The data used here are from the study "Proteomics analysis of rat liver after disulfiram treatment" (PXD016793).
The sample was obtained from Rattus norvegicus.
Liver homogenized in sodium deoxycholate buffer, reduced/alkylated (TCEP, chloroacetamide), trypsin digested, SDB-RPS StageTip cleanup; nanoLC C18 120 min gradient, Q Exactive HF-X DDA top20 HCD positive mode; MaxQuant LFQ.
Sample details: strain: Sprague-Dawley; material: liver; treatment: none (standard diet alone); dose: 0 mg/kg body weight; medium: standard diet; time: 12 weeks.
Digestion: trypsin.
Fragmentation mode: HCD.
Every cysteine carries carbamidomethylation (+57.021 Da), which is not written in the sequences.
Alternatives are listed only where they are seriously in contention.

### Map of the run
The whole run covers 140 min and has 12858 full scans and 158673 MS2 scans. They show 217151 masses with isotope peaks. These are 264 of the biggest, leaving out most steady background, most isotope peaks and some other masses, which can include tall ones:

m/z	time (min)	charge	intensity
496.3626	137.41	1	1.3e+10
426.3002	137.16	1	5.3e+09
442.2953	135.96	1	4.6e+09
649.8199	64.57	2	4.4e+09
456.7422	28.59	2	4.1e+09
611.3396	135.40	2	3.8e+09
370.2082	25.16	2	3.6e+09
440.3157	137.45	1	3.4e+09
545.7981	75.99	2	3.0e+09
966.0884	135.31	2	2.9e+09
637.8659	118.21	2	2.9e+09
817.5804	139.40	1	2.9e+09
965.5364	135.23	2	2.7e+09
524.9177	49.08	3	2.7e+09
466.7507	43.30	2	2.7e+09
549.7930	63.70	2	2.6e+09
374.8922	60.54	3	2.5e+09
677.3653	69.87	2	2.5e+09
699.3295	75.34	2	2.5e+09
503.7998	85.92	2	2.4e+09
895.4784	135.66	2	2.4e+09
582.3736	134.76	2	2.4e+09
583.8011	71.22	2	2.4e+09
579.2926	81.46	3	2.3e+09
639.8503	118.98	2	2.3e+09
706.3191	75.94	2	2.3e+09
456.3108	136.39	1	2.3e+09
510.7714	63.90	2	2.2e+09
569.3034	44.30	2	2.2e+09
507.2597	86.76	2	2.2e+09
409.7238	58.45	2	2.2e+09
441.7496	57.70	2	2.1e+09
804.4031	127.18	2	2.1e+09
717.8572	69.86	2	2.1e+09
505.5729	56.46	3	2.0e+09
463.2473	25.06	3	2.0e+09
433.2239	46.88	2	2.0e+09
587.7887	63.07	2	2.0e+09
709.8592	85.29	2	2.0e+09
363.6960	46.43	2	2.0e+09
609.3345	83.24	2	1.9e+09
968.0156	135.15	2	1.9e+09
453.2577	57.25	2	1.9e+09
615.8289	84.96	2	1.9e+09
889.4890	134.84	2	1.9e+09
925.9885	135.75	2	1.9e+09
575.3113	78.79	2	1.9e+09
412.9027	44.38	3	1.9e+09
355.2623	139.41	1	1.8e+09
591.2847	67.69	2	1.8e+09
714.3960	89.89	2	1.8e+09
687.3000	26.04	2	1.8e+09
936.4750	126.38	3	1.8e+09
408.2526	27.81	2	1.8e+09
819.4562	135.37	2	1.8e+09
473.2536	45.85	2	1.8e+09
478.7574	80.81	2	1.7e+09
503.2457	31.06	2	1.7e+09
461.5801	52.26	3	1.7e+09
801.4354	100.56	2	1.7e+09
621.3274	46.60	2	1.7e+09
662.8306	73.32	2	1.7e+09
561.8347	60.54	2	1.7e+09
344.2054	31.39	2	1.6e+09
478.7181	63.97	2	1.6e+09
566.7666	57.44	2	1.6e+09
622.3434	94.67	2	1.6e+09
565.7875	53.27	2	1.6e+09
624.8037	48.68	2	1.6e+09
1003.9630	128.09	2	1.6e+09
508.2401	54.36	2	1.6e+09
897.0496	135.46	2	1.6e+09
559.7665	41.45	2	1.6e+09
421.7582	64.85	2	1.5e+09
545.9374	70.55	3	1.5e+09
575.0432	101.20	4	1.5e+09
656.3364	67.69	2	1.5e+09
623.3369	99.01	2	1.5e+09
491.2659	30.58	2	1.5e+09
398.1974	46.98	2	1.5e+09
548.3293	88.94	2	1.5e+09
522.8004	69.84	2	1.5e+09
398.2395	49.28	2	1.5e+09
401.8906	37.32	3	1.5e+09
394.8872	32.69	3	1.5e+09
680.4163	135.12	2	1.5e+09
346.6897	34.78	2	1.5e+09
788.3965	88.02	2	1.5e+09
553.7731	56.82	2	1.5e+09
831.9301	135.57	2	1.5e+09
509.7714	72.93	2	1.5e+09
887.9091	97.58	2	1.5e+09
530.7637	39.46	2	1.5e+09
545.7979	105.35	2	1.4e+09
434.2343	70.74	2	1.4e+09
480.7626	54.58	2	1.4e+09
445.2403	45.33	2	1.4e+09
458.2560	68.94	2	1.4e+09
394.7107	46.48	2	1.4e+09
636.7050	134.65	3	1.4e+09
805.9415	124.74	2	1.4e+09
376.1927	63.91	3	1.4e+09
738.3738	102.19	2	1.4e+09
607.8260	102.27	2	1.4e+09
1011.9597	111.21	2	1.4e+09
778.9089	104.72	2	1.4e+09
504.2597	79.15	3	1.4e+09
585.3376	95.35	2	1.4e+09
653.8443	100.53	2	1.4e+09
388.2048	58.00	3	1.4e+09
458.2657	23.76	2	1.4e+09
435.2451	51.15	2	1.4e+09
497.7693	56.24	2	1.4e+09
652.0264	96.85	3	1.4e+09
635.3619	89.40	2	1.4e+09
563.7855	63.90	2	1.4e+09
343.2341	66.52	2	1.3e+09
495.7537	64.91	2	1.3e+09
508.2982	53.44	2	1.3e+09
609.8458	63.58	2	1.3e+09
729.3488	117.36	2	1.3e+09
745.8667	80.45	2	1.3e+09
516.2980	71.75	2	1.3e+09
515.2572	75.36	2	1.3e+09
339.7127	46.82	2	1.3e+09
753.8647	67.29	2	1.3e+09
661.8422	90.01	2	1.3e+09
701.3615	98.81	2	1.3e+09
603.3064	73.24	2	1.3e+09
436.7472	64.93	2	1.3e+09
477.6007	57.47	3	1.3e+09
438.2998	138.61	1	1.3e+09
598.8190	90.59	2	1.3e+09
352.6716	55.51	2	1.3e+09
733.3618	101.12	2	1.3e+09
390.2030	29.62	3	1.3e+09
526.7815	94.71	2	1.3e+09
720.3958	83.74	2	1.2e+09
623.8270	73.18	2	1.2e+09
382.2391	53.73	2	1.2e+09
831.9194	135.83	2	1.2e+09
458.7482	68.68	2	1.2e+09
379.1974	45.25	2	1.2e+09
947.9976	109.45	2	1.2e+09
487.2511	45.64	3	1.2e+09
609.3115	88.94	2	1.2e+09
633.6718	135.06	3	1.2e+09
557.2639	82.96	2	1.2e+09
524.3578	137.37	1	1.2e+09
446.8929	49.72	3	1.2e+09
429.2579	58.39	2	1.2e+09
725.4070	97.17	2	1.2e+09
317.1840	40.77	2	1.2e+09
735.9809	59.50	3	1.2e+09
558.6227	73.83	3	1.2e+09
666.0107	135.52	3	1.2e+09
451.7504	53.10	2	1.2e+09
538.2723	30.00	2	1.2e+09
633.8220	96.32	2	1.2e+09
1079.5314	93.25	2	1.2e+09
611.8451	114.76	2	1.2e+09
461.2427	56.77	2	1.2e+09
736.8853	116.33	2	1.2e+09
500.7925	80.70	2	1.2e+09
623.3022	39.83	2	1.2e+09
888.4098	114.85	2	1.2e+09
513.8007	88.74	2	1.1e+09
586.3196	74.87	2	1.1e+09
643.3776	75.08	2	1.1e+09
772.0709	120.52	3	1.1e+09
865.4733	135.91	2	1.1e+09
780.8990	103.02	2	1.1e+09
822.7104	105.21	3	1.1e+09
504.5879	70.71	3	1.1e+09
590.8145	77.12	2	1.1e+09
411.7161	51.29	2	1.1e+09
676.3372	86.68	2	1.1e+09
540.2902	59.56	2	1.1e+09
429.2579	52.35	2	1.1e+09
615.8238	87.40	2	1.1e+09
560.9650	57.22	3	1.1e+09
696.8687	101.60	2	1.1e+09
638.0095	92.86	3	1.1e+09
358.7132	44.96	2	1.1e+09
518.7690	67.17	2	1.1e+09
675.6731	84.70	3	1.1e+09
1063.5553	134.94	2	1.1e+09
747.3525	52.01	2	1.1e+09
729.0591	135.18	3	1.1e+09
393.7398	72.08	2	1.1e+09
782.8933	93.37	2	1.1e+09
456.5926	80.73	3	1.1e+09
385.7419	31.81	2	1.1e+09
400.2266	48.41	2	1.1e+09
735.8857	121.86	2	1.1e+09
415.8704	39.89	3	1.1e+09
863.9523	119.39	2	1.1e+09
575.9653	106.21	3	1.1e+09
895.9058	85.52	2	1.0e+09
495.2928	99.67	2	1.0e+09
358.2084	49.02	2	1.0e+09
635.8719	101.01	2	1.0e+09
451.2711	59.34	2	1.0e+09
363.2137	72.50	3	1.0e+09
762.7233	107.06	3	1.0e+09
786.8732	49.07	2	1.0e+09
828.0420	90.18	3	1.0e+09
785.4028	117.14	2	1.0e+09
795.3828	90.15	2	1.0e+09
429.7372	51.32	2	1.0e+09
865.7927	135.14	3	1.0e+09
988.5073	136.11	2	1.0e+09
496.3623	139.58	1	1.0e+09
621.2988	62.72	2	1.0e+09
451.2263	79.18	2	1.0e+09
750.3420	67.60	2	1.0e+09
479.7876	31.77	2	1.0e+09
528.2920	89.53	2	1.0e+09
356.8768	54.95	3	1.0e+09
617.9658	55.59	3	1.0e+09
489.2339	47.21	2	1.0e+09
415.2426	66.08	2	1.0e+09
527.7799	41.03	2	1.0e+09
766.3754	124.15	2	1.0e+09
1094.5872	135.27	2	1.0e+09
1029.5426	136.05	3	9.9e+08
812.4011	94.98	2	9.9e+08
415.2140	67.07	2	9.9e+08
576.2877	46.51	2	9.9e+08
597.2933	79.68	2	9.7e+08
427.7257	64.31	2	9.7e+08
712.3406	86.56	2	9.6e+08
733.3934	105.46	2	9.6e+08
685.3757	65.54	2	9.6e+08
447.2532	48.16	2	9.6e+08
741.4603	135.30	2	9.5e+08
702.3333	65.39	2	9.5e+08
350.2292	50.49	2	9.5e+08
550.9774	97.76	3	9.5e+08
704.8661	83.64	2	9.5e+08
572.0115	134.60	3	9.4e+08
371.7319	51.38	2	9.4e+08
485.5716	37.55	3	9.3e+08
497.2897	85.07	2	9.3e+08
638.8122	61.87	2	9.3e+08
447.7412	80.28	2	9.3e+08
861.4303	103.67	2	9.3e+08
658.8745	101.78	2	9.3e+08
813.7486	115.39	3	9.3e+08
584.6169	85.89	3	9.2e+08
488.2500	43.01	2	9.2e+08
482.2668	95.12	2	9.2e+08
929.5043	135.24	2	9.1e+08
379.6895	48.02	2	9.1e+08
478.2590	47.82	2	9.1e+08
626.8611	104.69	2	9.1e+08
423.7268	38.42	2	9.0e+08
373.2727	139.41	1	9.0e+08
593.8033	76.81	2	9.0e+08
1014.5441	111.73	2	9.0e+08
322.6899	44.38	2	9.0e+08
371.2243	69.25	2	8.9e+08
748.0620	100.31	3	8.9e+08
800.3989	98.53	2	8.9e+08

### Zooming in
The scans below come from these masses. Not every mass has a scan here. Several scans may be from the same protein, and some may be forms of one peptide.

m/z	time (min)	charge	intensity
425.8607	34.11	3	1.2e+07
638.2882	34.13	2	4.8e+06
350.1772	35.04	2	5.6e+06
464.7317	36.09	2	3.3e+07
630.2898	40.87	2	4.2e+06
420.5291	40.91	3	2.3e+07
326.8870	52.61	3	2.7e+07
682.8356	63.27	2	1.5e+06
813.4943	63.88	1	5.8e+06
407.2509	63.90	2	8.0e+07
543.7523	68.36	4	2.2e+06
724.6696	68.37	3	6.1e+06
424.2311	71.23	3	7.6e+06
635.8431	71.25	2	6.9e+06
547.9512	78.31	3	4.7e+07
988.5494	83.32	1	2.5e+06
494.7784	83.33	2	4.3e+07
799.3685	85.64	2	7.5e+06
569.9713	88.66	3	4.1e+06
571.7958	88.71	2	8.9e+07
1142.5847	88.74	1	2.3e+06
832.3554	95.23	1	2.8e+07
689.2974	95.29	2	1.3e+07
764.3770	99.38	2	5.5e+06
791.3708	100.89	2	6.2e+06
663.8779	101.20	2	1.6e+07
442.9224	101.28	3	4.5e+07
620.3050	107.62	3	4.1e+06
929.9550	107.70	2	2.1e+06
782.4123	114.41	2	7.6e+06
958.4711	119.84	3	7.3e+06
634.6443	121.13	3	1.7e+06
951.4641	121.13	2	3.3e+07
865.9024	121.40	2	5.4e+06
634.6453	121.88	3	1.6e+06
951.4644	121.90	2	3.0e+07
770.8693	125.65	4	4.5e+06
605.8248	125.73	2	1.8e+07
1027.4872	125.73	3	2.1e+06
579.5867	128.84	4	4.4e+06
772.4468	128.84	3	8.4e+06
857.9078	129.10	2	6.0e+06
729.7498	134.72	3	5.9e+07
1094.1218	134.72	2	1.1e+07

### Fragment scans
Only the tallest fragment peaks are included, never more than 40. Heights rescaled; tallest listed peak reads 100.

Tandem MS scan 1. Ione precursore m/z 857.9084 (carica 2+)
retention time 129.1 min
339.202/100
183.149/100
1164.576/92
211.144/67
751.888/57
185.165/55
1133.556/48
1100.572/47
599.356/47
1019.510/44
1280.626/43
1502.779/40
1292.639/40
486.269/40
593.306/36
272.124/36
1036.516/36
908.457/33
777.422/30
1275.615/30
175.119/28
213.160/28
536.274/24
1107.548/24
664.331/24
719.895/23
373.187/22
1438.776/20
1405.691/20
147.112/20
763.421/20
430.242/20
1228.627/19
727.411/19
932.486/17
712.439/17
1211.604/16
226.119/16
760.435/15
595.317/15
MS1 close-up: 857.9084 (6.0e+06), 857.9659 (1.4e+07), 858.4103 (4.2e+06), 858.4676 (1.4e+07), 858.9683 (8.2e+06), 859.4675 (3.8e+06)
Interpretation: GDVYFNSGDLLMIDR (0.99)
Protein: Long-chain fatty acid transport protein 2 (Slc27a2, P97524)
Peak assignments: {"y1": 175.119, "b3": 272.124, "y6": 760.435, "y8": 932.486, "y9": 1019.510, "y10": 1133.556, "y11": 1280.626}
Apparently also in the isolation window: IVPLQGAQMLQM[+15.9949]LEK (2+, m/z 857.97): y1 147.112, b2 213.160, y4 536.274, y5 664.331, y7 908.457, y8 1036.516, y9 1107.548, y10 1164.576

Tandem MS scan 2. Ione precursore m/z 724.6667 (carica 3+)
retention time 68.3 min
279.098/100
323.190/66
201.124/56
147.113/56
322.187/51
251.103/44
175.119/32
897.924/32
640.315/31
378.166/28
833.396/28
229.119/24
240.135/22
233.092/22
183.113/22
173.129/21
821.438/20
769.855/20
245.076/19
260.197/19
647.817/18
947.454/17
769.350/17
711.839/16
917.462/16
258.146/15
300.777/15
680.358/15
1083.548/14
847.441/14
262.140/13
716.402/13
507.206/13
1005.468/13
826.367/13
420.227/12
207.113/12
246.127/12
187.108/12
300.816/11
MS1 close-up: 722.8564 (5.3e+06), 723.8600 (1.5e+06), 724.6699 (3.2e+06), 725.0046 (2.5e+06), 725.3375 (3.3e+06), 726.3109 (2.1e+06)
Interpretation: YDVEKDEPVRDAN[+0.9840]GYCIK (0.95)
Protein: Long-chain fatty acid transport protein 2 (Slc27a2, P97524)
Peak assignments: {"y1": 147.113, "internal-VE-CO": 201.124, "internal-VE": 229.119, "internal-EK-H2O": 240.135, "internal-DE": 245.076, "a2": 251.103, "internal-EK": 258.146, "y2": 260.197, "b2": 279.098, "b3": 378.166, "y3": 420.227, "b4": 507.206, "y5": 640.315, "y12++": 711.839, "y13++": 769.350, "y13++ iso1": 769.855, "y7": 826.367, "y14++": 833.396, "y15++": 897.924, "y16++": 947.454}

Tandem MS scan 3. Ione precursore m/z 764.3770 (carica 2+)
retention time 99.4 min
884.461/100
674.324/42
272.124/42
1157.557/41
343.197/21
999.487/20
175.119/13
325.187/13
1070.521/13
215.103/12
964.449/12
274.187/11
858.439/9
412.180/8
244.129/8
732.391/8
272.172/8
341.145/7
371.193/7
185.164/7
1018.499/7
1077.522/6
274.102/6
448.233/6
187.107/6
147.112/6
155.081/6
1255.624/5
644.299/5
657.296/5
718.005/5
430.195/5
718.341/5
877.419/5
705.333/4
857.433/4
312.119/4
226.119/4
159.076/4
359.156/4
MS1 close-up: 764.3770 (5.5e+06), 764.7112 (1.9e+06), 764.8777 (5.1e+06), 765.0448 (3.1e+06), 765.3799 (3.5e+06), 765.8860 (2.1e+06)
Interpretation: VDGVSADPIPESWR (0.99)
Protein: Long-chain fatty acid transport protein 2 (Slc27a2, P97524)
Peak assignments: {"internal-SA": 159.076, "y1": 175.119, "a2": 187.107, "b2": 215.103, "a3": 244.129, "b3": 272.124, "internal-SAD": 274.102, "a4": 343.197, "internal-DGVS": 359.156, "b4": 371.193, "y3": 448.233, "y5-NH3": 657.296, "y5": 674.324, "y7": 884.461, "y8": 999.487, "y9": 1070.521, "y10": 1157.557}

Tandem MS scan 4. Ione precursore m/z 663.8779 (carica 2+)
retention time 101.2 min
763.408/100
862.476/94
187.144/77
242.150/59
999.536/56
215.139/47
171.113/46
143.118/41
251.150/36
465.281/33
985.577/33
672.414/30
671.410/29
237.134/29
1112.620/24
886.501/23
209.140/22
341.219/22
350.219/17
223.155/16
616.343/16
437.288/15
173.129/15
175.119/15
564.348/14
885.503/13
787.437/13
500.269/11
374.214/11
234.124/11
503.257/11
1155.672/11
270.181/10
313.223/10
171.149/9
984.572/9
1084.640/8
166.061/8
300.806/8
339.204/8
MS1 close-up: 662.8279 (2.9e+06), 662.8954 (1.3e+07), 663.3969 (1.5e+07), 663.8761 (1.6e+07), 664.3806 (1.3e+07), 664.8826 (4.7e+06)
Interpretation: TILHVFLEQAR (0.99)
Protein: Long-chain fatty acid transport protein 2 (Slc27a2, P97524)
Peak assignments: {"y1": 175.119, "a2": 187.144, "internal-HV-CO": 209.140, "b2": 215.139, "internal-LH-CO": 223.155, "internal-HV": 237.134, "internal-LH": 251.150, "internal-LHV": 350.219, "y3": 374.214, "a4": 437.288, "b4": 465.281, "y8++": 500.269, "y4": 503.257, "b5": 564.348, "y5": 616.343, "y6": 763.408, "y7": 862.476, "y8": 999.536, "y9": 1112.620}

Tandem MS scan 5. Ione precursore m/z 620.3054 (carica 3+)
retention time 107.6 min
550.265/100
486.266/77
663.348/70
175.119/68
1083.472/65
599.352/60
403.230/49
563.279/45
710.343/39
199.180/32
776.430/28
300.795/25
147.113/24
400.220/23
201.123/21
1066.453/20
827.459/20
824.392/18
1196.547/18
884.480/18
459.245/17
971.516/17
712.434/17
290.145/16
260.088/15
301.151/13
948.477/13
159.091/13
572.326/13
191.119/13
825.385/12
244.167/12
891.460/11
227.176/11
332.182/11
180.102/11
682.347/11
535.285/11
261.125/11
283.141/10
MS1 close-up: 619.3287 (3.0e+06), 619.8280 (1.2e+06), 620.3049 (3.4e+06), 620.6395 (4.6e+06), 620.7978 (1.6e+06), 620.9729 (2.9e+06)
Interpretation: KGDVYFNSGDLLM[+15.9949]IDR (0.99)
Protein: Long-chain fatty acid transport protein 2 (Slc27a2, P97524)
Peak assignments: {"y1": 175.119, "internal-LL-CO": 199.180, "internal-LL": 227.176, "internal-SGD": 260.088, "internal-LM[+15.9949]": 261.125, "b3-H2O": 283.141, "y2": 290.145, "b3": 301.151, "y5++": 332.182, "b4": 400.220, "y3": 403.230, "y4-CH4SO": 486.266, "a5": 535.285, "y4": 550.265, "b5": 563.279, "y5-CH4SO": 599.352, "y5": 663.348, "b6": 710.343, "y6-CH4SO": 712.434, "y6": 776.430, "b7": 824.392, "y7-CH4SO": 827.459, "y8-CH4SO": 884.480, "y7": 891.460, "y8": 948.477, "y9-CH4SO": 971.516, "b10-NH3": 1066.453, "b10": 1083.472, "b11": 1196.547}

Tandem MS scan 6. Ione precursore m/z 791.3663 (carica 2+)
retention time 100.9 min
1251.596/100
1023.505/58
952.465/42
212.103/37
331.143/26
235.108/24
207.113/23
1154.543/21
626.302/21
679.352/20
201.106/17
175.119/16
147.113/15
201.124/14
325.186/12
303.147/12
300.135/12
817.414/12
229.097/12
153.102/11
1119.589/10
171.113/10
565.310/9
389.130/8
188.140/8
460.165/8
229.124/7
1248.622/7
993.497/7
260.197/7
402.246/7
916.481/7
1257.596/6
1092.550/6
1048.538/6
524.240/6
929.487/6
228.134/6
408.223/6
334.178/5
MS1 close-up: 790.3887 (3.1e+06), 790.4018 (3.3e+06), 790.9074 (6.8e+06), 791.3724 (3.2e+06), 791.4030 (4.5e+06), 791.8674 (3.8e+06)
Interpretation: LGCPMACLNYNIR (0.90)
Protein: Long-chain fatty acid transport protein 2 (Slc27a2, P97524)
Peak assignments: {"b2-H2O": 153.102, "b2": 171.113, "y1": 175.119, "internal-LN": 228.134, "internal-PMA": 300.135, "a3": 303.147, "b3": 331.143, "internal-CPM": 389.130, "y3": 402.246, "internal-CPMA": 460.165, "y4": 565.310, "y10++": 626.302, "y5": 679.352, "y7": 952.465, "y8": 1023.505, "y9": 1154.543, "y10": 1251.596}

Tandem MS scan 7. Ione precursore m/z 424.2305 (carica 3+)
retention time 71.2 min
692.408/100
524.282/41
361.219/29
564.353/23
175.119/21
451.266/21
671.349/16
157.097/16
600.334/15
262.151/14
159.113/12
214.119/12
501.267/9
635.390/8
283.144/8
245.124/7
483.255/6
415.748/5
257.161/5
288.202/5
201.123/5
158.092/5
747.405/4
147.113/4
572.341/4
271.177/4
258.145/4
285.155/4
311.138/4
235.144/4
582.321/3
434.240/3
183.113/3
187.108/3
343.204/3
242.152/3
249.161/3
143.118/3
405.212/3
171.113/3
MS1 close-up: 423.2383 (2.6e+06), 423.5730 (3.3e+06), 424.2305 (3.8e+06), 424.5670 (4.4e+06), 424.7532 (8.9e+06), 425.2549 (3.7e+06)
Interpretation: KEGVSVFYVSR (0.99)
Protein: Long-chain fatty acid transport protein 2 (Slc27a2, P97524)
Peak assignments: {"y1-NH3": 158.092, "y1": 175.119, "y2-NH3": 245.124, "b2": 258.145, "y2": 262.151, "y3": 361.219, "b5-H2O": 483.255, "b5": 501.267, "y4": 524.282, "a6": 572.341, "b6-H2O": 582.321, "b6": 600.334, "y5": 671.349, "b7": 747.405}

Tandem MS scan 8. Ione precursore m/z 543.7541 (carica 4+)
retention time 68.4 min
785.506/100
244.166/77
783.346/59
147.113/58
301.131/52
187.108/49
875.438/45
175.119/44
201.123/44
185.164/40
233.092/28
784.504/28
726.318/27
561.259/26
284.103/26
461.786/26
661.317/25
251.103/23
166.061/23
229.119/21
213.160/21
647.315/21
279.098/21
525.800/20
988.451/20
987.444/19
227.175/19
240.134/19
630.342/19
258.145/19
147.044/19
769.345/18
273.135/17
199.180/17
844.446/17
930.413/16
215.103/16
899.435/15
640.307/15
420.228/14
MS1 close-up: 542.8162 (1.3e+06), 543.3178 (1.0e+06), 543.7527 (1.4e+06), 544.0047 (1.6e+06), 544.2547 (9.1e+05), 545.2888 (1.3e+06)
Same neutral mass as scan 2, at another charge and at about the same time. The peaks in common include scan 2's b2, y1, y3, y5 and y13++.
Interpretation: YDVEKDEPVRDAN[+0.9840]GYCIK (0.80) or something unlisted (0.20)
Protein: Long-chain fatty acid transport protein 2 (Slc27a2, P97524), if the peptide is right
Peak assignments: {"y1": 147.113, "a2": 251.103, "b2": 279.098, "y3": 420.228, "y5": 640.307, "y11++": 647.315, "y13++": 769.345}

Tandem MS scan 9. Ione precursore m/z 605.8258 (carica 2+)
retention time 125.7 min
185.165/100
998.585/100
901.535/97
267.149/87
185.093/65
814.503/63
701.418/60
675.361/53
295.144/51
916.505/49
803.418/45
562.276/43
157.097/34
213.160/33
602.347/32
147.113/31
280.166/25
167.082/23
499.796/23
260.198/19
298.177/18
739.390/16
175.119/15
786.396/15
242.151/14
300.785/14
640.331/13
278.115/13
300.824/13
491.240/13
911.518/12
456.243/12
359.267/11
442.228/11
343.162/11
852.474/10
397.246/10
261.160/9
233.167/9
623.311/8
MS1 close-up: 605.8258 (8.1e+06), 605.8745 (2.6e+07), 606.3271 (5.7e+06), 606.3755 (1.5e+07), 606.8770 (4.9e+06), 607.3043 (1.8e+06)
Interpretation: FFLQLANMAR (0.99)
Protein: Long-chain fatty acid transport protein 2 (Slc27a2, P97524)
Peak assignments: {"y1": 175.119, "a2": 267.149, "b2": 295.144, "y4": 491.240, "y5": 562.276, "y6": 675.361, "y7-NH3": 786.396, "y7": 803.418, "y8": 916.505}

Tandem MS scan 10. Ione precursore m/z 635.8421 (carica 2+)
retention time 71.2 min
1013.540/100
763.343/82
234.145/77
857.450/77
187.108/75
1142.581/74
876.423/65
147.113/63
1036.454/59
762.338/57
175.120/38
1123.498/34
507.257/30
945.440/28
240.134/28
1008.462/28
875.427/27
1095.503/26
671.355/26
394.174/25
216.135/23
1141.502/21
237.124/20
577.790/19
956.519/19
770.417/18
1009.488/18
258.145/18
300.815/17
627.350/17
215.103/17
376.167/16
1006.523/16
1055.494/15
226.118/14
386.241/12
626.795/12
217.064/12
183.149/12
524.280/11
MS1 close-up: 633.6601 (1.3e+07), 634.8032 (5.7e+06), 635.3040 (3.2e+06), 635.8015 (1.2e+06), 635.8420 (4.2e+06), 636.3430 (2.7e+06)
Same neutral mass as scan 7, in a different charge state and at about the same time. The peaks in common include scan 7's b2, y1, y4 and y5.
Interpretation: KEGVSVFYVSR (0.99)
Protein: Long-chain fatty acid transport protein 2 (Slc27a2, P97524)
Peak assignments: {"y1": 175.120, "b2-H2O": 240.134, "b2": 258.145, "y4-NH3": 507.257, "y4": 524.280, "y5": 671.355, "y6": 770.417, "y7": 857.450, "y8": 956.519, "y9": 1013.540, "y10": 1142.581}

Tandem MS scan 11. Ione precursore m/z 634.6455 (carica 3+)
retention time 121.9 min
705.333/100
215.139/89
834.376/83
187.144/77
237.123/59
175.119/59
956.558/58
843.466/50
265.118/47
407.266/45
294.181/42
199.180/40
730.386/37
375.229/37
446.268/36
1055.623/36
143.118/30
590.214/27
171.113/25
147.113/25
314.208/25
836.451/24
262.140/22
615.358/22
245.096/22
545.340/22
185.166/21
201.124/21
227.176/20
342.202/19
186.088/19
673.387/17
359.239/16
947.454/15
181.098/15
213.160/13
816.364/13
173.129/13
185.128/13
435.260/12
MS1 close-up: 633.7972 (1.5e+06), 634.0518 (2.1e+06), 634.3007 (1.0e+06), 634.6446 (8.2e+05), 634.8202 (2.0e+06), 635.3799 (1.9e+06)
Interpretation: TYVPM[+15.9949]TEDIYNAIIDK (0.90)
Protein: Long-chain fatty acid transport protein 2 (Slc27a2, P97524)
Peak assignments: {"y1": 147.113, "a2": 237.123, "y2": 262.140, "b2": 265.118, "y6": 673.387, "y7": 836.451}

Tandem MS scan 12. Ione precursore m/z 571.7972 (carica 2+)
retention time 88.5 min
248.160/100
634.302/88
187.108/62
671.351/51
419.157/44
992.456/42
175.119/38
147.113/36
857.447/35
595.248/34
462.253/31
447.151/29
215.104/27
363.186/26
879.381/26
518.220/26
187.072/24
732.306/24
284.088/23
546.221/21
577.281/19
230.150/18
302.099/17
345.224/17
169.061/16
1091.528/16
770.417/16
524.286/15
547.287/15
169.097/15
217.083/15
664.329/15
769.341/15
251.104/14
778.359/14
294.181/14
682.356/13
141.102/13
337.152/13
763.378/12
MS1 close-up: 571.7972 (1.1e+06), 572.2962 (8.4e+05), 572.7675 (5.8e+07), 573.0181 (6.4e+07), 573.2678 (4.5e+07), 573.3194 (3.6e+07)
Against scan 10, this peptide measures about 128.09 Da lighter. Shared peaks include scan 10's y1, y4, y5, y6 and y7.
Interpretation: EGVSVFYVSR (0.99)
Protein: Long-chain fatty acid transport protein 2 (Slc27a2, P97524)
Peak assignments: {"b2-H2O": 169.061, "y1": 175.119, "b2": 187.072, "y4": 524.286, "y5": 671.351, "y6": 770.417, "y7": 857.447}

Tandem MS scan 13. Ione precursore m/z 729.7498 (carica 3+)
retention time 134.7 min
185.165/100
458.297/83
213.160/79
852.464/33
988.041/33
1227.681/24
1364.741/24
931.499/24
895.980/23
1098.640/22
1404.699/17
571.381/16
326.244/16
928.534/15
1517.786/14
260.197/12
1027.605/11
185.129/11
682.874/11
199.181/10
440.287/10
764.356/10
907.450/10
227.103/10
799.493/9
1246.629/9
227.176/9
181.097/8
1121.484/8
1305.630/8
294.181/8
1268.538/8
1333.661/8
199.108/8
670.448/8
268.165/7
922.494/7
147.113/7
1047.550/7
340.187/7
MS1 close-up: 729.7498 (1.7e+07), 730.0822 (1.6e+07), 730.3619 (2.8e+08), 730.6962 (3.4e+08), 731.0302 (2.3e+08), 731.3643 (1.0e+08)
Interpretation: VLLASPELHEAVEEVLPTLK (0.99)
Protein: Long-chain fatty acid transport protein 2 (Slc27a2, P97524)
Peak assignments: {"y1": 147.113, "internal-PT-H2O": 181.097, "internal-LA": 185.129, "a2": 185.165, "internal-PT": 199.108, "internal-LL-CO": 199.181, "b2": 213.160, "internal-PE": 227.103, "internal-LL": 227.176, "y2": 260.197, "b3": 326.244, "internal-PEL": 340.187, "y4-H2O": 440.287, "y4": 458.297, "y5": 571.381, "y6": 670.448, "y12++": 682.874, "y7": 799.493, "y15++": 852.464, "y16++": 895.980, "y17-H2O++": 922.494, "y8": 928.534, "y17++": 931.499, "y18++": 988.041, "y9": 1027.605, "y10": 1098.640, "y11": 1227.681, "y12": 1364.741, "b14": 1517.786}

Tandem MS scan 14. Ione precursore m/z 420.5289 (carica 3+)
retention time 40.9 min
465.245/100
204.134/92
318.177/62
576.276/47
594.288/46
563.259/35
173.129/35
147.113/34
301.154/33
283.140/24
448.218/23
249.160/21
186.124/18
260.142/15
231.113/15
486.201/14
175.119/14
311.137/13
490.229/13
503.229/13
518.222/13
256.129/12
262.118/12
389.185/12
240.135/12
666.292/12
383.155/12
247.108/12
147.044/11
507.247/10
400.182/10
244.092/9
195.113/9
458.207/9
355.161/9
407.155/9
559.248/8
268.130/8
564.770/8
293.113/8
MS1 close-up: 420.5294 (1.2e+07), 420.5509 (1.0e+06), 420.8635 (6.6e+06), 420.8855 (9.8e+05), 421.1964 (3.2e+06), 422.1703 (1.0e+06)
Interpretation: MKENYEFNGK (0.99)
Protein: Long-chain fatty acid transport protein 2 (Slc27a2, P97524)
Peak assignments: {"y1": 147.113, "y2-H2O": 186.124, "y2": 204.134, "internal-EN": 244.092, "b2": 260.142, "internal-FN": 262.118, "internal-YE": 293.113, "y3-NH3": 301.154, "y3": 318.177, "b3": 389.185, "internal-ENY": 407.155, "y4-NH3": 448.218, "y4": 465.245, "b4-NH3": 486.201, "b4": 503.229, "y9++": 564.770, "y5-H2O": 576.276, "y5": 594.288, "b5": 666.292}

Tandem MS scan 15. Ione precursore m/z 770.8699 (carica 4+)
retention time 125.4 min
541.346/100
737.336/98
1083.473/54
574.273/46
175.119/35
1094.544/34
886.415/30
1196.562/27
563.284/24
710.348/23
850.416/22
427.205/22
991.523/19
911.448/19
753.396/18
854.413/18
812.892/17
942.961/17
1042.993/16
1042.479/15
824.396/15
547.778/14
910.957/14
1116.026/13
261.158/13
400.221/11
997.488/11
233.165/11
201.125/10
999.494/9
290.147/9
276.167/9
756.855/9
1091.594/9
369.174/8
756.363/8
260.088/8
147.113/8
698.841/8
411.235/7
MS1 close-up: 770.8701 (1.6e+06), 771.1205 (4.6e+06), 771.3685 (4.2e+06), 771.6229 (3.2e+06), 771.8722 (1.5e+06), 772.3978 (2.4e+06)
Relative to scan 5, this peptide measures about 1221.56 Da heavier. Recurring here: scan 5's b4, b5, b6, b7, b10, b11, y1 and y2. Shifted by that mass, divided by the ion's charge: that scan's y5++ to 942.961 (y14++ here).
Interpretation: KGDVYFNSGDLLM[+15.9949]IDRENFIYFHDR (0.99)
Protein: Long-chain fatty acid transport protein 2 (Slc27a2, P97524)
Peak assignments: {"y1": 175.119, "internal-FI-CO": 233.165, "internal-SGD": 260.088, "internal-FI": 261.158, "y2": 290.147, "y5++": 369.174, "b4": 400.221, "y3": 427.205, "b5": 563.284, "y4": 574.273, "y10++": 698.841, "b6": 710.348, "y5": 737.336, "y11++": 756.363, "y12++": 812.892, "b7": 824.396, "y6": 850.416, "y13-CH4SO++": 854.413, "y13++": 886.415, "y14-CH4SO++": 910.957, "y14++": 942.961, "y7": 997.488, "y15++": 999.494, "b18++": 1042.479, "b10": 1083.473, "b19++": 1116.026, "b11": 1196.562}

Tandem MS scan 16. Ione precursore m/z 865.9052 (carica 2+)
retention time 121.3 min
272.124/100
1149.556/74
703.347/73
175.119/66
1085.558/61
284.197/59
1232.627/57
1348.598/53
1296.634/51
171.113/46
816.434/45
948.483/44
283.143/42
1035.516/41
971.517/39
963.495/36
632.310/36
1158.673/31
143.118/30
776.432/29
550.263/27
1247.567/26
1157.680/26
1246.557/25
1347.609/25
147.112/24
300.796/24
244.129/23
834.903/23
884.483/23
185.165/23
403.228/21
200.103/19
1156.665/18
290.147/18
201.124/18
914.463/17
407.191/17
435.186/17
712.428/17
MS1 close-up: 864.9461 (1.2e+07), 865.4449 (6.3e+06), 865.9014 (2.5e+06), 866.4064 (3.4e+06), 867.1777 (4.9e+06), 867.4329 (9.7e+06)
Relative to scan 1, this peptide measures about 15.99 Da heavier. Shared peaks include scan 1's b3 and y1. Moved by the same mass: that scan's y6 to 776.432, y8 to 948.483, y9 to 1035.516, y10 to 1149.556, y11 to 1296.634.
Interpretation: GDVYFNSGDLLM[+15.9949]IDR (0.99)
Protein: Long-chain fatty acid transport protein 2 (Slc27a2, P97524)
Peak assignments: {"y1": 175.119, "a3": 244.129, "b3": 272.124, "y2": 290.147, "y3": 403.228, "a4": 407.191, "b4": 435.186, "y4": 550.263, "y6": 776.432, "y8-CH4SO": 884.483, "y8": 948.483, "y9-CH4SO": 971.517, "y9": 1035.516, "y10-CH4SO": 1085.558, "y10": 1149.556, "y11-CH4SO": 1232.627, "y11": 1296.634}

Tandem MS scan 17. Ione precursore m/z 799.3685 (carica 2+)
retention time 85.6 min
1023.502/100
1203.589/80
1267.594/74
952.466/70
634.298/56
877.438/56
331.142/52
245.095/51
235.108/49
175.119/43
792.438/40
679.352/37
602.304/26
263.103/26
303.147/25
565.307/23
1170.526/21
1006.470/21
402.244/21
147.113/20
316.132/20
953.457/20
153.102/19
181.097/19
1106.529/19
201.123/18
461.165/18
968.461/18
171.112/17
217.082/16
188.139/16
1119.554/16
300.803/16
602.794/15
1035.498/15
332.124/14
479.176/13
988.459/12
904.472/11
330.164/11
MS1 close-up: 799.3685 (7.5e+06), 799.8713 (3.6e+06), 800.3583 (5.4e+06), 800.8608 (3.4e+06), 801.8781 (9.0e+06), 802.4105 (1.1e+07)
Relative to scan 6, the neutral mass is about 16.00 Da heavier. Shared peaks include scan 6's b2, b3, y1, y3, y4, y5, y7 and y8. Moved by the same mass, divided by the ion's charge: that scan's y9 to 1170.526, y10 to 1267.594, y10++ to 634.298.
Interpretation: LGCPM[+15.9949]ACLNYNIR (0.99)
Protein: Long-chain fatty acid transport protein 2 (Slc27a2, P97524)
Peak assignments: {"b2-H2O": 153.102, "b2": 171.112, "y1": 175.119, "internal-PM[+15.9949]": 245.095, "a3": 303.147, "internal-PM[+15.9949]A": 316.132, "b3": 331.142, "y3": 402.244, "y4": 565.307, "y10-CH4SO++": 602.304, "y10++": 634.298, "y5": 679.352, "y6": 792.438, "y7": 952.466, "y8-NH3": 1006.470, "y8": 1023.502, "y9": 1170.526, "y10-CH4SO": 1203.589, "y10": 1267.594}

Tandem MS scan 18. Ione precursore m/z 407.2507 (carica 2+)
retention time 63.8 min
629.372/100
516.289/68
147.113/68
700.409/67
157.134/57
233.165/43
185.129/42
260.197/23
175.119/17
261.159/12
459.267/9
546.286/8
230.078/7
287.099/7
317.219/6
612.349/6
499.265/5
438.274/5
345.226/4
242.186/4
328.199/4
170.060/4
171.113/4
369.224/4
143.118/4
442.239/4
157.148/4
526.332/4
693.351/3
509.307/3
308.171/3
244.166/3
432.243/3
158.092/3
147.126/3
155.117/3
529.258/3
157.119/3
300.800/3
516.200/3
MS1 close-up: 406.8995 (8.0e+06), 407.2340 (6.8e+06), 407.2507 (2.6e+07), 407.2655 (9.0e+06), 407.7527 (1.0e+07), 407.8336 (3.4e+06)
Interpretation: IALGNGLR (0.99)
Protein: Long-chain fatty acid transport protein 2 (Slc27a2, P97524)
Peak assignments: {"internal-LG-CO": 143.118, "a2": 157.134, "y1-NH3": 158.092, "internal-LG": 171.113, "y1": 175.119, "b2": 185.129, "y3-NH3": 328.199, "y3": 345.226, "y4-NH3": 442.239, "y4": 459.267, "y5-NH3": 499.265, "y5": 516.289, "y6-NH3": 612.349, "y6": 629.372, "y7": 700.409}
Apparently also in the isolation window: KVINAFNDGLK (3+, m/z 406.90): y1 147.113, y2 260.197, y3 317.219, y4 432.243, b5 526.332, y5 546.286

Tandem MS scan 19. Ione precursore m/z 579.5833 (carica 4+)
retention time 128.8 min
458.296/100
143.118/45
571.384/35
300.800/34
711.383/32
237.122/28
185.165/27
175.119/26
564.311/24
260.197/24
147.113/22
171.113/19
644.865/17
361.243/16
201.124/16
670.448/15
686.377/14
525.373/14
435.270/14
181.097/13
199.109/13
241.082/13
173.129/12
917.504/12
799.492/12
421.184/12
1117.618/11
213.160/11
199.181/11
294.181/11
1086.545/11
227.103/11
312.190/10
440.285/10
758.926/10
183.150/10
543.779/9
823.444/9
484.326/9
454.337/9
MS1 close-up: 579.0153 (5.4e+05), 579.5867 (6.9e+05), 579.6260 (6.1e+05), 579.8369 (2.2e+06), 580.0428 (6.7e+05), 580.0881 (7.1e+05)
Relative to scan 13, this peptide measures about 128.08 Da heavier. Recurring here: that scan's y1, y2, y4, y5, y6 and y7.
Interpretation: KVLLASPELHEAVEEVLPTLK (0.99)
Protein: Long-chain fatty acid transport protein 2 (Slc27a2, P97524)
Peak assignments: {"y1": 147.113, "y2": 260.197, "internal-LPT-H2O": 294.181, "internal-LPT": 312.190, "y3": 361.243, "y4-H2O": 440.285, "b4": 454.337, "y4": 458.296, "b5": 525.373, "y5": 571.384, "b12++": 644.865, "y6": 670.448, "b14++": 758.926, "y7": 799.492, "b15++": 823.444}

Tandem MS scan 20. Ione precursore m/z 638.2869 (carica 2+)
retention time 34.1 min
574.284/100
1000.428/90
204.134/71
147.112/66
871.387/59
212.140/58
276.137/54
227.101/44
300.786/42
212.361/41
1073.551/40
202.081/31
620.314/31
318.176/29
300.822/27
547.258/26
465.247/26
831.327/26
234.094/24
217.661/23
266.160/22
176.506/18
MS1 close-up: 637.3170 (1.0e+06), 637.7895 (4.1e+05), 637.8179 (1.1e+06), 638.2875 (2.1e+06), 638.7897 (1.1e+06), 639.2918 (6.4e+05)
Compared with scan 14, this peptide measures about 15.99 Da heavier. Shared peaks include scan 14's y1, y2, y3 and y4. Moved by the same mass: scan 14's b2 to 276.137.
Interpretation: M[+15.9949]KENYEFNGK (0.99)
Protein: Long-chain fatty acid transport protein 2 (Slc27a2, P97524)
Peak assignments: {"y1": 147.112, "y2": 204.134, "b2-CH4SO": 212.140, "b2": 276.137, "y3": 318.176, "y4": 465.247, "y7": 871.387, "y8": 1000.428}

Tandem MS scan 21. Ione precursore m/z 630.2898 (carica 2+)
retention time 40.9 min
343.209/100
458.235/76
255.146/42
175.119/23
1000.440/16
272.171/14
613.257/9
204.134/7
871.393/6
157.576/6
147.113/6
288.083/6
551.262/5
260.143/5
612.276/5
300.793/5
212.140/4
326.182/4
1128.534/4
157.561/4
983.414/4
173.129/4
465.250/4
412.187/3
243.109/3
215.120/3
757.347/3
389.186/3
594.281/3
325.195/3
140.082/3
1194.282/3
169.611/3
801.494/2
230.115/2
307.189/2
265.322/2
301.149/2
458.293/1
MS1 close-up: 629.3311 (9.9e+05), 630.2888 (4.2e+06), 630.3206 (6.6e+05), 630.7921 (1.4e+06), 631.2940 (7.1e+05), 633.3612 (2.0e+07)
The same neutral mass as scan 14, at another charge and at about the same time. The peaks in common include scan 14's b2, b3, y1, y2, y4 and y5.
Interpretation: MKENYEFNGK (0.99)
Protein: Long-chain fatty acid transport protein 2 (Slc27a2, P97524)
Peak assignments: {"y1": 147.113, "y2": 204.134, "b2": 260.143, "y3-NH3": 301.149, "b3": 389.186, "y4": 465.250, "y5": 594.281, "y6": 757.347, "y7": 871.393, "y8-NH3": 983.414, "y8": 1000.440, "y9": 1128.534}

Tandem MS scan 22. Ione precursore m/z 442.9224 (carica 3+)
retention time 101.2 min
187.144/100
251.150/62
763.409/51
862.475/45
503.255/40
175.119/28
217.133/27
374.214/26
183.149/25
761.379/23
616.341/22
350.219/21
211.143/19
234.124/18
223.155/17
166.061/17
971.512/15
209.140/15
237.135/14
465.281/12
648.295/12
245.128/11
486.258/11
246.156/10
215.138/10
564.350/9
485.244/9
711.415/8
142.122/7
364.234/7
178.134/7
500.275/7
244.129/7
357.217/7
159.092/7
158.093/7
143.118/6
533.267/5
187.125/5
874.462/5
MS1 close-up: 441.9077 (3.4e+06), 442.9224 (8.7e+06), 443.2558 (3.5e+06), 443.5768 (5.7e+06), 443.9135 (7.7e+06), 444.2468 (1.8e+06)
The same neutral mass as scan 4, in a different charge state and at about the same time. Recurring here: scan 4's b5, y1, y3, y4, y5, y6, y7 and y8++.
Interpretation: TILHVFLEQAR (0.99)
Protein: Long-chain fatty acid transport protein 2 (Slc27a2, P97524)
Peak assignments: {"y1-NH3": 158.093, "y1": 175.119, "a2": 187.144, "internal-HV-CO": 209.140, "b2": 215.138, "internal-LH-CO": 223.155, "internal-HV": 237.135, "y2": 246.156, "internal-LH": 251.150, "internal-LHV": 350.219, "internal-ILH": 364.234, "y3": 374.214, "b4": 465.281, "y4-H2O": 485.244, "y8++": 500.275, "y4": 503.255, "b5": 564.350, "y5": 616.341, "b6": 711.415, "y6": 763.409, "y7": 862.475}
Apparently also in the isolation window: LPFPIIDDKDR (3+, m/z 443.58): b2 211.143, y4 533.267, y5 648.295, y6 761.379, y7 874.462, y8 971.512

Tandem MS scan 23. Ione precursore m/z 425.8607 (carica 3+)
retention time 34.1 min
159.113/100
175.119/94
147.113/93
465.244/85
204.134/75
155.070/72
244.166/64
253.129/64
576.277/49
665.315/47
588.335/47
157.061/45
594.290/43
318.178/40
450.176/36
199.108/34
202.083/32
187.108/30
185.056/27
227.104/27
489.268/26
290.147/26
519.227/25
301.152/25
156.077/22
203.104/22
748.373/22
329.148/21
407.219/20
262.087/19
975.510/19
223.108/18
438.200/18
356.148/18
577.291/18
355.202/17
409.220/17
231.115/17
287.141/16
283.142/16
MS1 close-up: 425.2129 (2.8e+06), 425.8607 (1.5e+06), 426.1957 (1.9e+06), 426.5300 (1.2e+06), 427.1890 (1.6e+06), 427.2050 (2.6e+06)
Same neutral mass as scan 20, in a different charge state and at about the same time. Shared peaks include that scan's y1, y2, y3 and y4.
Interpretation: M[+15.9949]KENYEFNGK (0.99)
Protein: Long-chain fatty acid transport protein 2 (Slc27a2, P97524)
Peak assignments: {"y1": 147.113, "y2-NH3": 187.108, "y2": 204.134, "y3-NH3": 301.152, "y3": 318.178, "y4": 465.244, "b4": 519.227, "y5-H2O": 576.277, "y5": 594.290}

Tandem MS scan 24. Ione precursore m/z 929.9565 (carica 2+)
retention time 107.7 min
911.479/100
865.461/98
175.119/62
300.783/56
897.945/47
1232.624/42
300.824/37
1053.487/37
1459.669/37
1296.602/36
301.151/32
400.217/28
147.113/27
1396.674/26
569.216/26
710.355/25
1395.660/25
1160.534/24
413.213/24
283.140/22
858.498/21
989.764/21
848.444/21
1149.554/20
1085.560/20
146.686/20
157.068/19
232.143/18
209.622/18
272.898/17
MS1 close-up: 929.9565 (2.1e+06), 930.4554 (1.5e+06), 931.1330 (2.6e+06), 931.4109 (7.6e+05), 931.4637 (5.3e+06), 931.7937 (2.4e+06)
The same neutral mass as scan 5, at another charge and at about the same time. Recurring here: that scan's b3, b4, b6 and y1.
Interpretation: KGDVYFNSGDLLM[+15.9949]IDR (0.90)
Protein: Long-chain fatty acid transport protein 2 (Slc27a2, P97524)
Peak assignments: {"y1": 175.119, "b3-H2O": 283.140, "b3": 301.151, "b4": 400.217, "b6": 710.355, "y10-CH4SO": 1085.560, "y10": 1149.554, "y11-CH4SO": 1232.624, "y11": 1296.602, "y12": 1459.669}

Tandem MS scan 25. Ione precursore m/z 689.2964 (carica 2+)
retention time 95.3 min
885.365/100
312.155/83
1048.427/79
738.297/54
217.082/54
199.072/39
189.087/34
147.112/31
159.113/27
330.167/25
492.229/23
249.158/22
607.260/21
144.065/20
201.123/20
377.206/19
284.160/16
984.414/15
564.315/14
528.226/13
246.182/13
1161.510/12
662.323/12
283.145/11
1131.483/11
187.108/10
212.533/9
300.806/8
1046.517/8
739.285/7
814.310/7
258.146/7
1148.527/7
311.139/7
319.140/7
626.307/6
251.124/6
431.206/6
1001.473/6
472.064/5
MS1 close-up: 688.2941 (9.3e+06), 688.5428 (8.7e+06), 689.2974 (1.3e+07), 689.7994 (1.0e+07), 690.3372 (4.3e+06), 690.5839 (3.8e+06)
Interpretation: DTLYFMDDTEK (0.99)
Protein: Long-chain fatty acid transport protein 2 (Slc27a2, P97524)
Peak assignments: {"y1": 147.112, "a2": 189.087, "b2-H2O": 199.072, "b2": 217.082, "y2-H2O": 258.146, "internal-YF-CO": 283.145, "internal-YF": 311.139, "b3-H2O": 312.155, "b3": 330.167, "y3": 377.206, "y4": 492.229, "y5": 607.260, "y6": 738.297, "y7": 885.365, "y8": 1048.427, "y9": 1161.510}

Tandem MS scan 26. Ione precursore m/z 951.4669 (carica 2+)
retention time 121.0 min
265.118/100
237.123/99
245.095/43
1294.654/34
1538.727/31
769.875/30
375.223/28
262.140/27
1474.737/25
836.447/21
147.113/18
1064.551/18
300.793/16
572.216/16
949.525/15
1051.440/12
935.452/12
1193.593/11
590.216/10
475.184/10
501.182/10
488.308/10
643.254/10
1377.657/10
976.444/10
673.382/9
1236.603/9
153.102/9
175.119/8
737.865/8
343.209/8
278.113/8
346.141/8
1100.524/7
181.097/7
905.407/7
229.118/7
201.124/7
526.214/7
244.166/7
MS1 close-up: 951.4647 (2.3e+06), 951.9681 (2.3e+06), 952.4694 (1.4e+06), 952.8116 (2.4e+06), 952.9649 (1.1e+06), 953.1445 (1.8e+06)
The same neutral mass as scan 11, in a different charge state. The peaks in common include that scan's b2, y1, y2, y6 and y7.
Interpretation: TYVPM[+15.9949]TEDIYNAIIDK (0.99)
Protein: Long-chain fatty acid transport protein 2 (Slc27a2, P97524)
Peak assignments: {"y1": 147.113, "internal-DI-CO": 201.124, "internal-DI": 229.118, "a2": 237.123, "internal-PM[+15.9949]": 245.095, "y2": 262.140, "b2": 265.118, "internal-YN": 278.113, "internal-PM[+15.9949]T": 346.141, "y3": 375.223, "internal-PM[+15.9949]TE": 475.184, "y4": 488.308, "y6": 673.382, "y13++": 769.875, "y7": 836.447, "y8": 949.525, "y9": 1064.551, "y10": 1193.593, "y11": 1294.654, "y13-CH4SO": 1474.737, "y13": 1538.727}

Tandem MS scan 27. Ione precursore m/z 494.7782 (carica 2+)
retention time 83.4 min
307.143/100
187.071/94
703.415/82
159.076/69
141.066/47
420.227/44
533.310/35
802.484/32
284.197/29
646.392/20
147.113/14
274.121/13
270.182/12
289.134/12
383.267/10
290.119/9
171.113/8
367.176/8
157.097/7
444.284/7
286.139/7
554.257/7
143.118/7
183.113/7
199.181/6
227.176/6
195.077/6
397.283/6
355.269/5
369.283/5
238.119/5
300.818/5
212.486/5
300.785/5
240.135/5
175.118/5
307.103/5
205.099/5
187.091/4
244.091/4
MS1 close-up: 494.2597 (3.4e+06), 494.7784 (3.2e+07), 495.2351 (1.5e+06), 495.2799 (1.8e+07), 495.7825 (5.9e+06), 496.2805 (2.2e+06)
Interpretation: GEVGLLICK (0.99)
Protein: Long-chain fatty acid transport protein 2 (Slc27a2, P97524)
Peak assignments: {"internal-GL-CO": 143.118, "y1": 147.113, "internal-VG": 157.097, "a2": 159.076, "internal-GL": 171.113, "b2": 187.071, "internal-LL-CO": 199.181, "internal-LL": 227.176, "internal-VGL": 270.182, "internal-IC": 274.121, "internal-GLL": 284.197, "b3": 286.139, "y2-H2O": 289.134, "y2-NH3": 290.119, "y2": 307.143, "internal-VGLL": 383.267, "internal-GLLI": 397.283, "y3": 420.227, "y4": 533.310, "y5": 646.392, "y6": 703.415, "y7": 802.484}

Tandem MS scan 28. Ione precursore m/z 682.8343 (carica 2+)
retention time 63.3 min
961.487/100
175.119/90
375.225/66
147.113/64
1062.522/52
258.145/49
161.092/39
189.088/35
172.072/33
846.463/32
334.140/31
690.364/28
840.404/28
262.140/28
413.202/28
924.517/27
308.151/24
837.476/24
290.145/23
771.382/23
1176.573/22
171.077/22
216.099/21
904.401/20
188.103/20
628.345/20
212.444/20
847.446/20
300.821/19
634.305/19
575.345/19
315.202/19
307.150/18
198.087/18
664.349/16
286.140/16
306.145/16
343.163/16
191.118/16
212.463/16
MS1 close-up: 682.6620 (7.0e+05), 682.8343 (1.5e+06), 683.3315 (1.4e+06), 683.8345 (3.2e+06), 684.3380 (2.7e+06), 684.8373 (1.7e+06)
Interpretation: TSNTN[+0.9840]GVDTVLDK (0.95)
Protein: Long-chain fatty acid transport protein 2 (Slc27a2, P97524)
Peak assignments: {"y1": 147.113, "a2": 161.092, "b2-H2O": 171.077, "internal-NT-CO": 188.103, "b2": 189.088, "internal-NT-H2O": 198.087, "internal-NT": 216.099, "y2": 262.140, "y3": 375.225, "y5": 575.345, "y6": 690.364, "y8": 846.463, "y9": 961.487, "y10": 1062.522, "y11": 1176.573}

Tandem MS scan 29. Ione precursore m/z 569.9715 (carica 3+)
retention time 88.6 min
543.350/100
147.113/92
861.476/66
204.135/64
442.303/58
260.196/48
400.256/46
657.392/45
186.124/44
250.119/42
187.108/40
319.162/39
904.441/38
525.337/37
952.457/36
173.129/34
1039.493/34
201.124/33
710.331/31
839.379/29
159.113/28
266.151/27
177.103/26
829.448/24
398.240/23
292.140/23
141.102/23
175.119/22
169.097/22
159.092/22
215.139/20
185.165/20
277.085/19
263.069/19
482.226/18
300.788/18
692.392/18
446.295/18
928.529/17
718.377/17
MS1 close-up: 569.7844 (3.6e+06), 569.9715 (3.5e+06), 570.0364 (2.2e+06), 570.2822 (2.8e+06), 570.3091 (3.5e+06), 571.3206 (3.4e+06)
Interpretation: KVTLM[+15.9949]EEGFNPSVIK (0.99)
Protein: Long-chain fatty acid transport protein 2 (Slc27a2, P97524)
Peak assignments: {"y1": 147.113, "y4-NH3++": 215.139, "y2": 260.196, "b4": 442.303, "y4": 446.295, "y5-H2O": 525.337, "y5": 543.350, "y6": 657.392, "b6": 718.377, "y8": 861.476, "b8": 904.441}

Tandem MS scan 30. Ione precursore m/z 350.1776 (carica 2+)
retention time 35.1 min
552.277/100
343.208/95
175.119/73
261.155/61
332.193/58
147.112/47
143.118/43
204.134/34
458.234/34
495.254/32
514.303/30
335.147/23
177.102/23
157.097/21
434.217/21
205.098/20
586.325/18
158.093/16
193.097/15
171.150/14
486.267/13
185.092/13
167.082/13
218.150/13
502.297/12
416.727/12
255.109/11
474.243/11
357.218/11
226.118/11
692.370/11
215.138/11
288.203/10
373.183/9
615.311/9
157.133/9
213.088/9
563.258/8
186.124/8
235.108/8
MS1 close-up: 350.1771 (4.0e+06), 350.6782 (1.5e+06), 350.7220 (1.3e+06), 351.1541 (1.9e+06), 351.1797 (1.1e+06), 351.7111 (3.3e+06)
Interpretation: FGYAGGK (0.99)
Protein: Long-chain fatty acid transport protein 2 (Slc27a2, P97524)
Peak assignments: {"y1": 147.112, "a2": 177.102, "y2-H2O": 186.124, "y2": 204.134, "b2": 205.098, "y3": 261.155, "y4": 332.193, "y5": 495.254, "y6": 552.277}

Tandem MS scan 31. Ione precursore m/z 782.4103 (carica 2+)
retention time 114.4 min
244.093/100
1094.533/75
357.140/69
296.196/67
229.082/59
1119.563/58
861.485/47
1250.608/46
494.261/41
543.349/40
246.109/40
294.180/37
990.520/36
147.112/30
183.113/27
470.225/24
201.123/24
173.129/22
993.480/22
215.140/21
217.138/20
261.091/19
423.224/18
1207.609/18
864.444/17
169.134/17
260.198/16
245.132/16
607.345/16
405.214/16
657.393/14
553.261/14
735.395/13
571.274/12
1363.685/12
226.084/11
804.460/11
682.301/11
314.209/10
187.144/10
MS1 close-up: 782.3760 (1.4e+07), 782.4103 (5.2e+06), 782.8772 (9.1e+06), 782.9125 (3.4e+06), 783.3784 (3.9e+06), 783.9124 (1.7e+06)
Compared with scan 29, this peptide measures about 144.09 Da lighter. The peaks in common include scan 29's y1, y2, y5, y6 and y8.
Interpretation: VTLMEEGFNPSVIK (0.99)
Protein: Long-chain fatty acid transport protein 2 (Slc27a2, P97524)
Peak assignments: {"y1": 147.112, "a2": 173.129, "b2-H2O": 183.113, "b2": 201.123, "y2": 260.198, "b3-H2O": 296.196, "b3": 314.209, "y5": 543.349, "y6": 657.393, "y7": 804.460, "y8": 861.485, "y9": 990.520, "y10": 1119.563, "y11": 1250.608, "y12": 1363.685}

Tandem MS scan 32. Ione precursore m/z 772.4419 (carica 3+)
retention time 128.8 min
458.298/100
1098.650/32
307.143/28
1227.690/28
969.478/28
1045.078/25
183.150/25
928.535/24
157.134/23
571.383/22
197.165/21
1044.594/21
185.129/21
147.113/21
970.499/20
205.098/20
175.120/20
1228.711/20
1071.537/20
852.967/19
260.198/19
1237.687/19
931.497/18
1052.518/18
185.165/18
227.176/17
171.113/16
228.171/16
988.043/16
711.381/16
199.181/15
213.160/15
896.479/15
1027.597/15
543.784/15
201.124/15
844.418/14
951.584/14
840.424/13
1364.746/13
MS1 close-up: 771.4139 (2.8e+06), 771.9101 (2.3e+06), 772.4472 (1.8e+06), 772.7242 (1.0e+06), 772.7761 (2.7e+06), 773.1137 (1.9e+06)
The same neutral mass as scan 19, in a different charge state and at about the same time. Recurring here: scan 19's y1, y2, y4 and y5.
Interpretation: KVLLASPELHEAVEEVLPTLK (0.99)
Protein: Long-chain fatty acid transport protein 2 (Slc27a2, P97524)
Peak assignments: {"y1": 147.113, "internal-LA-CO": 157.134, "internal-AV": 171.113, "internal-LA": 185.129, "internal-VL-CO": 185.165, "internal-LL-CO": 199.181, "internal-VL": 213.160, "internal-LL": 227.176, "b2": 228.171, "y2": 260.198, "y4": 458.298, "y5": 571.383, "y8": 928.535, "y17++": 931.497, "b9": 951.584, "y18++": 988.043, "y9": 1027.597, "y19++": 1044.594, "y10": 1098.650, "y11": 1227.690, "y12": 1364.746}

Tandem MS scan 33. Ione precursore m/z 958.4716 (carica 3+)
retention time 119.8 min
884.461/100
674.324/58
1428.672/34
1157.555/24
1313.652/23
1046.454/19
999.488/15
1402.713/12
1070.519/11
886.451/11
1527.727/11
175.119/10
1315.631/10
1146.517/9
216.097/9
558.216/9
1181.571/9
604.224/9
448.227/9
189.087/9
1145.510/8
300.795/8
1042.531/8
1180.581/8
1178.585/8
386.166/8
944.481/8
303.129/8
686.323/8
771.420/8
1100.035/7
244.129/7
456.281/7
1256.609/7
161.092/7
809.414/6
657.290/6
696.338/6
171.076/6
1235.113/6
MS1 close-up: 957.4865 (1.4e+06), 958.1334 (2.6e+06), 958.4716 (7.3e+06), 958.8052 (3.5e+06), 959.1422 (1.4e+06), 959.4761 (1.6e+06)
Interpretation: TSNTNGVDTVLDKVDGVSADPIPESWR with an M+1 precursor (0.98)
Protein: Long-chain fatty acid transport protein 2 (Slc27a2, P97524)
Peak assignments: {"a2": 161.092, "b2-H2O": 171.076, "y1": 175.119, "b2": 189.087, "internal-NT": 216.097, "internal-DK": 244.129, "b3": 303.129, "b4-H2O": 386.166, "y3": 448.227, "internal-VLDK": 456.281, "b6-NH3": 558.216, "b7-NH3": 657.290, "y7": 884.461, "y8": 999.488, "y19++": 1042.531, "y9": 1070.519, "b22++": 1100.035, "y10": 1157.555, "y23++": 1235.113, "y11": 1256.609, "y12": 1313.652, "y13": 1428.672, "y14": 1527.727}

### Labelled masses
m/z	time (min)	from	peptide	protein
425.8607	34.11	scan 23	M[+15.9949]KENYEFNGK	Slc27a2
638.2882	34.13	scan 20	M[+15.9949]KENYEFNGK	Slc27a2
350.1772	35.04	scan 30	FGYAGGK	Slc27a2
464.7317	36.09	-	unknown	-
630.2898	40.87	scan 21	MKENYEFNGK	Slc27a2
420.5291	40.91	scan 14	MKENYEFNGK	Slc27a2
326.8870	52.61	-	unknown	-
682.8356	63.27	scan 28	TSNTN[+0.9840]GVDTVLDK	Slc27a2
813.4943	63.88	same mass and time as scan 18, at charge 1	IALGNGLR	Slc27a2
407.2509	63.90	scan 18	IALGNGLR	Slc27a2
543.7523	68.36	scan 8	YDVEKDEPVRDAN[+0.9840]GYCIK (uncertain)	Slc27a2, if the peptide is right
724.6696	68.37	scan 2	YDVEKDEPVRDAN[+0.9840]GYCIK	Slc27a2
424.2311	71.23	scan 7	KEGVSVFYVSR	Slc27a2
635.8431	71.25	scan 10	KEGVSVFYVSR	Slc27a2
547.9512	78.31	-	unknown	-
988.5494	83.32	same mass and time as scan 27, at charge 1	GEVGLLICK	Slc27a2
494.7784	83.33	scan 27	GEVGLLICK	Slc27a2
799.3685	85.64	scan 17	LGCPM[+15.9949]ACLNYNIR	Slc27a2
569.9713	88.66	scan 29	KVTLM[+15.9949]EEGFNPSVIK	Slc27a2
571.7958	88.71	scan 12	EGVSVFYVSR	Slc27a2
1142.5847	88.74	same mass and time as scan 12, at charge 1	EGVSVFYVSR	Slc27a2
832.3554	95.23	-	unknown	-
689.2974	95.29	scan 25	DTLYFMDDTEK	Slc27a2
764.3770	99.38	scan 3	VDGVSADPIPESWR	Slc27a2
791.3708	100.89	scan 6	LGCPMACLNYNIR	Slc27a2
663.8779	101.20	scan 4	TILHVFLEQAR	Slc27a2
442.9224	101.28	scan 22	TILHVFLEQAR	Slc27a2
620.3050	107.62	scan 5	KGDVYFNSGDLLM[+15.9949]IDR	Slc27a2
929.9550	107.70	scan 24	KGDVYFNSGDLLM[+15.9949]IDR	Slc27a2
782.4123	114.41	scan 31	VTLMEEGFNPSVIK	Slc27a2
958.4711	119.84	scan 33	TSNTNGVDTVLDKVDGVSADPIPESWR with an M+1 precursor	Slc27a2
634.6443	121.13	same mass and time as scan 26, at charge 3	TYVPM[+15.9949]TEDIYNAIIDK	Slc27a2
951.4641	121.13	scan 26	TYVPM[+15.9949]TEDIYNAIIDK	Slc27a2
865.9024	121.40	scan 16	GDVYFNSGDLLM[+15.9949]IDR	Slc27a2
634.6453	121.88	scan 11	TYVPM[+15.9949]TEDIYNAIIDK	Slc27a2
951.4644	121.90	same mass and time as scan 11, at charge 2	TYVPM[+15.9949]TEDIYNAIIDK	Slc27a2
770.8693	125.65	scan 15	KGDVYFNSGDLLM[+15.9949]IDRENFIYFHDR	Slc27a2
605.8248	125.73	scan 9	FFLQLANMAR	Slc27a2
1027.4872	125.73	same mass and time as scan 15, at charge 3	KGDVYFNSGDLLM[+15.9949]IDRENFIYFHDR	Slc27a2
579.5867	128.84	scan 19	KVLLASPELHEAVEEVLPTLK	Slc27a2
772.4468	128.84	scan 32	KVLLASPELHEAVEEVLPTLK	Slc27a2
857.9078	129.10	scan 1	GDVYFNSGDLLMIDR	Slc27a2
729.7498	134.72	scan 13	VLLASPELHEAVEEVLPTLK	Slc27a2
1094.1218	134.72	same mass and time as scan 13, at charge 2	VLLASPELHEAVEEVLPTLK	Slc27a2

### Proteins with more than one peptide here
- Scans 1, 2, 3, 4, 5, 6, 7, 9, 10, 11, 12, 13, 14, 15, 16, 17, 18, 19, 20, 21, 22, 23, 24, 25, 26, 27, 28, 29, 30, 31, 32 and 33: 22 peptides of Long-chain fatty acid transport protein 2 (Slc27a2, P97524). These scans cover residues 32-41, 54-64, 127-139, 153-211, 335-342, 399-416, 420-428, 436-442, 456-480, 531-540 and 575-616 of its 620 residues. Scan 8 may belong here too.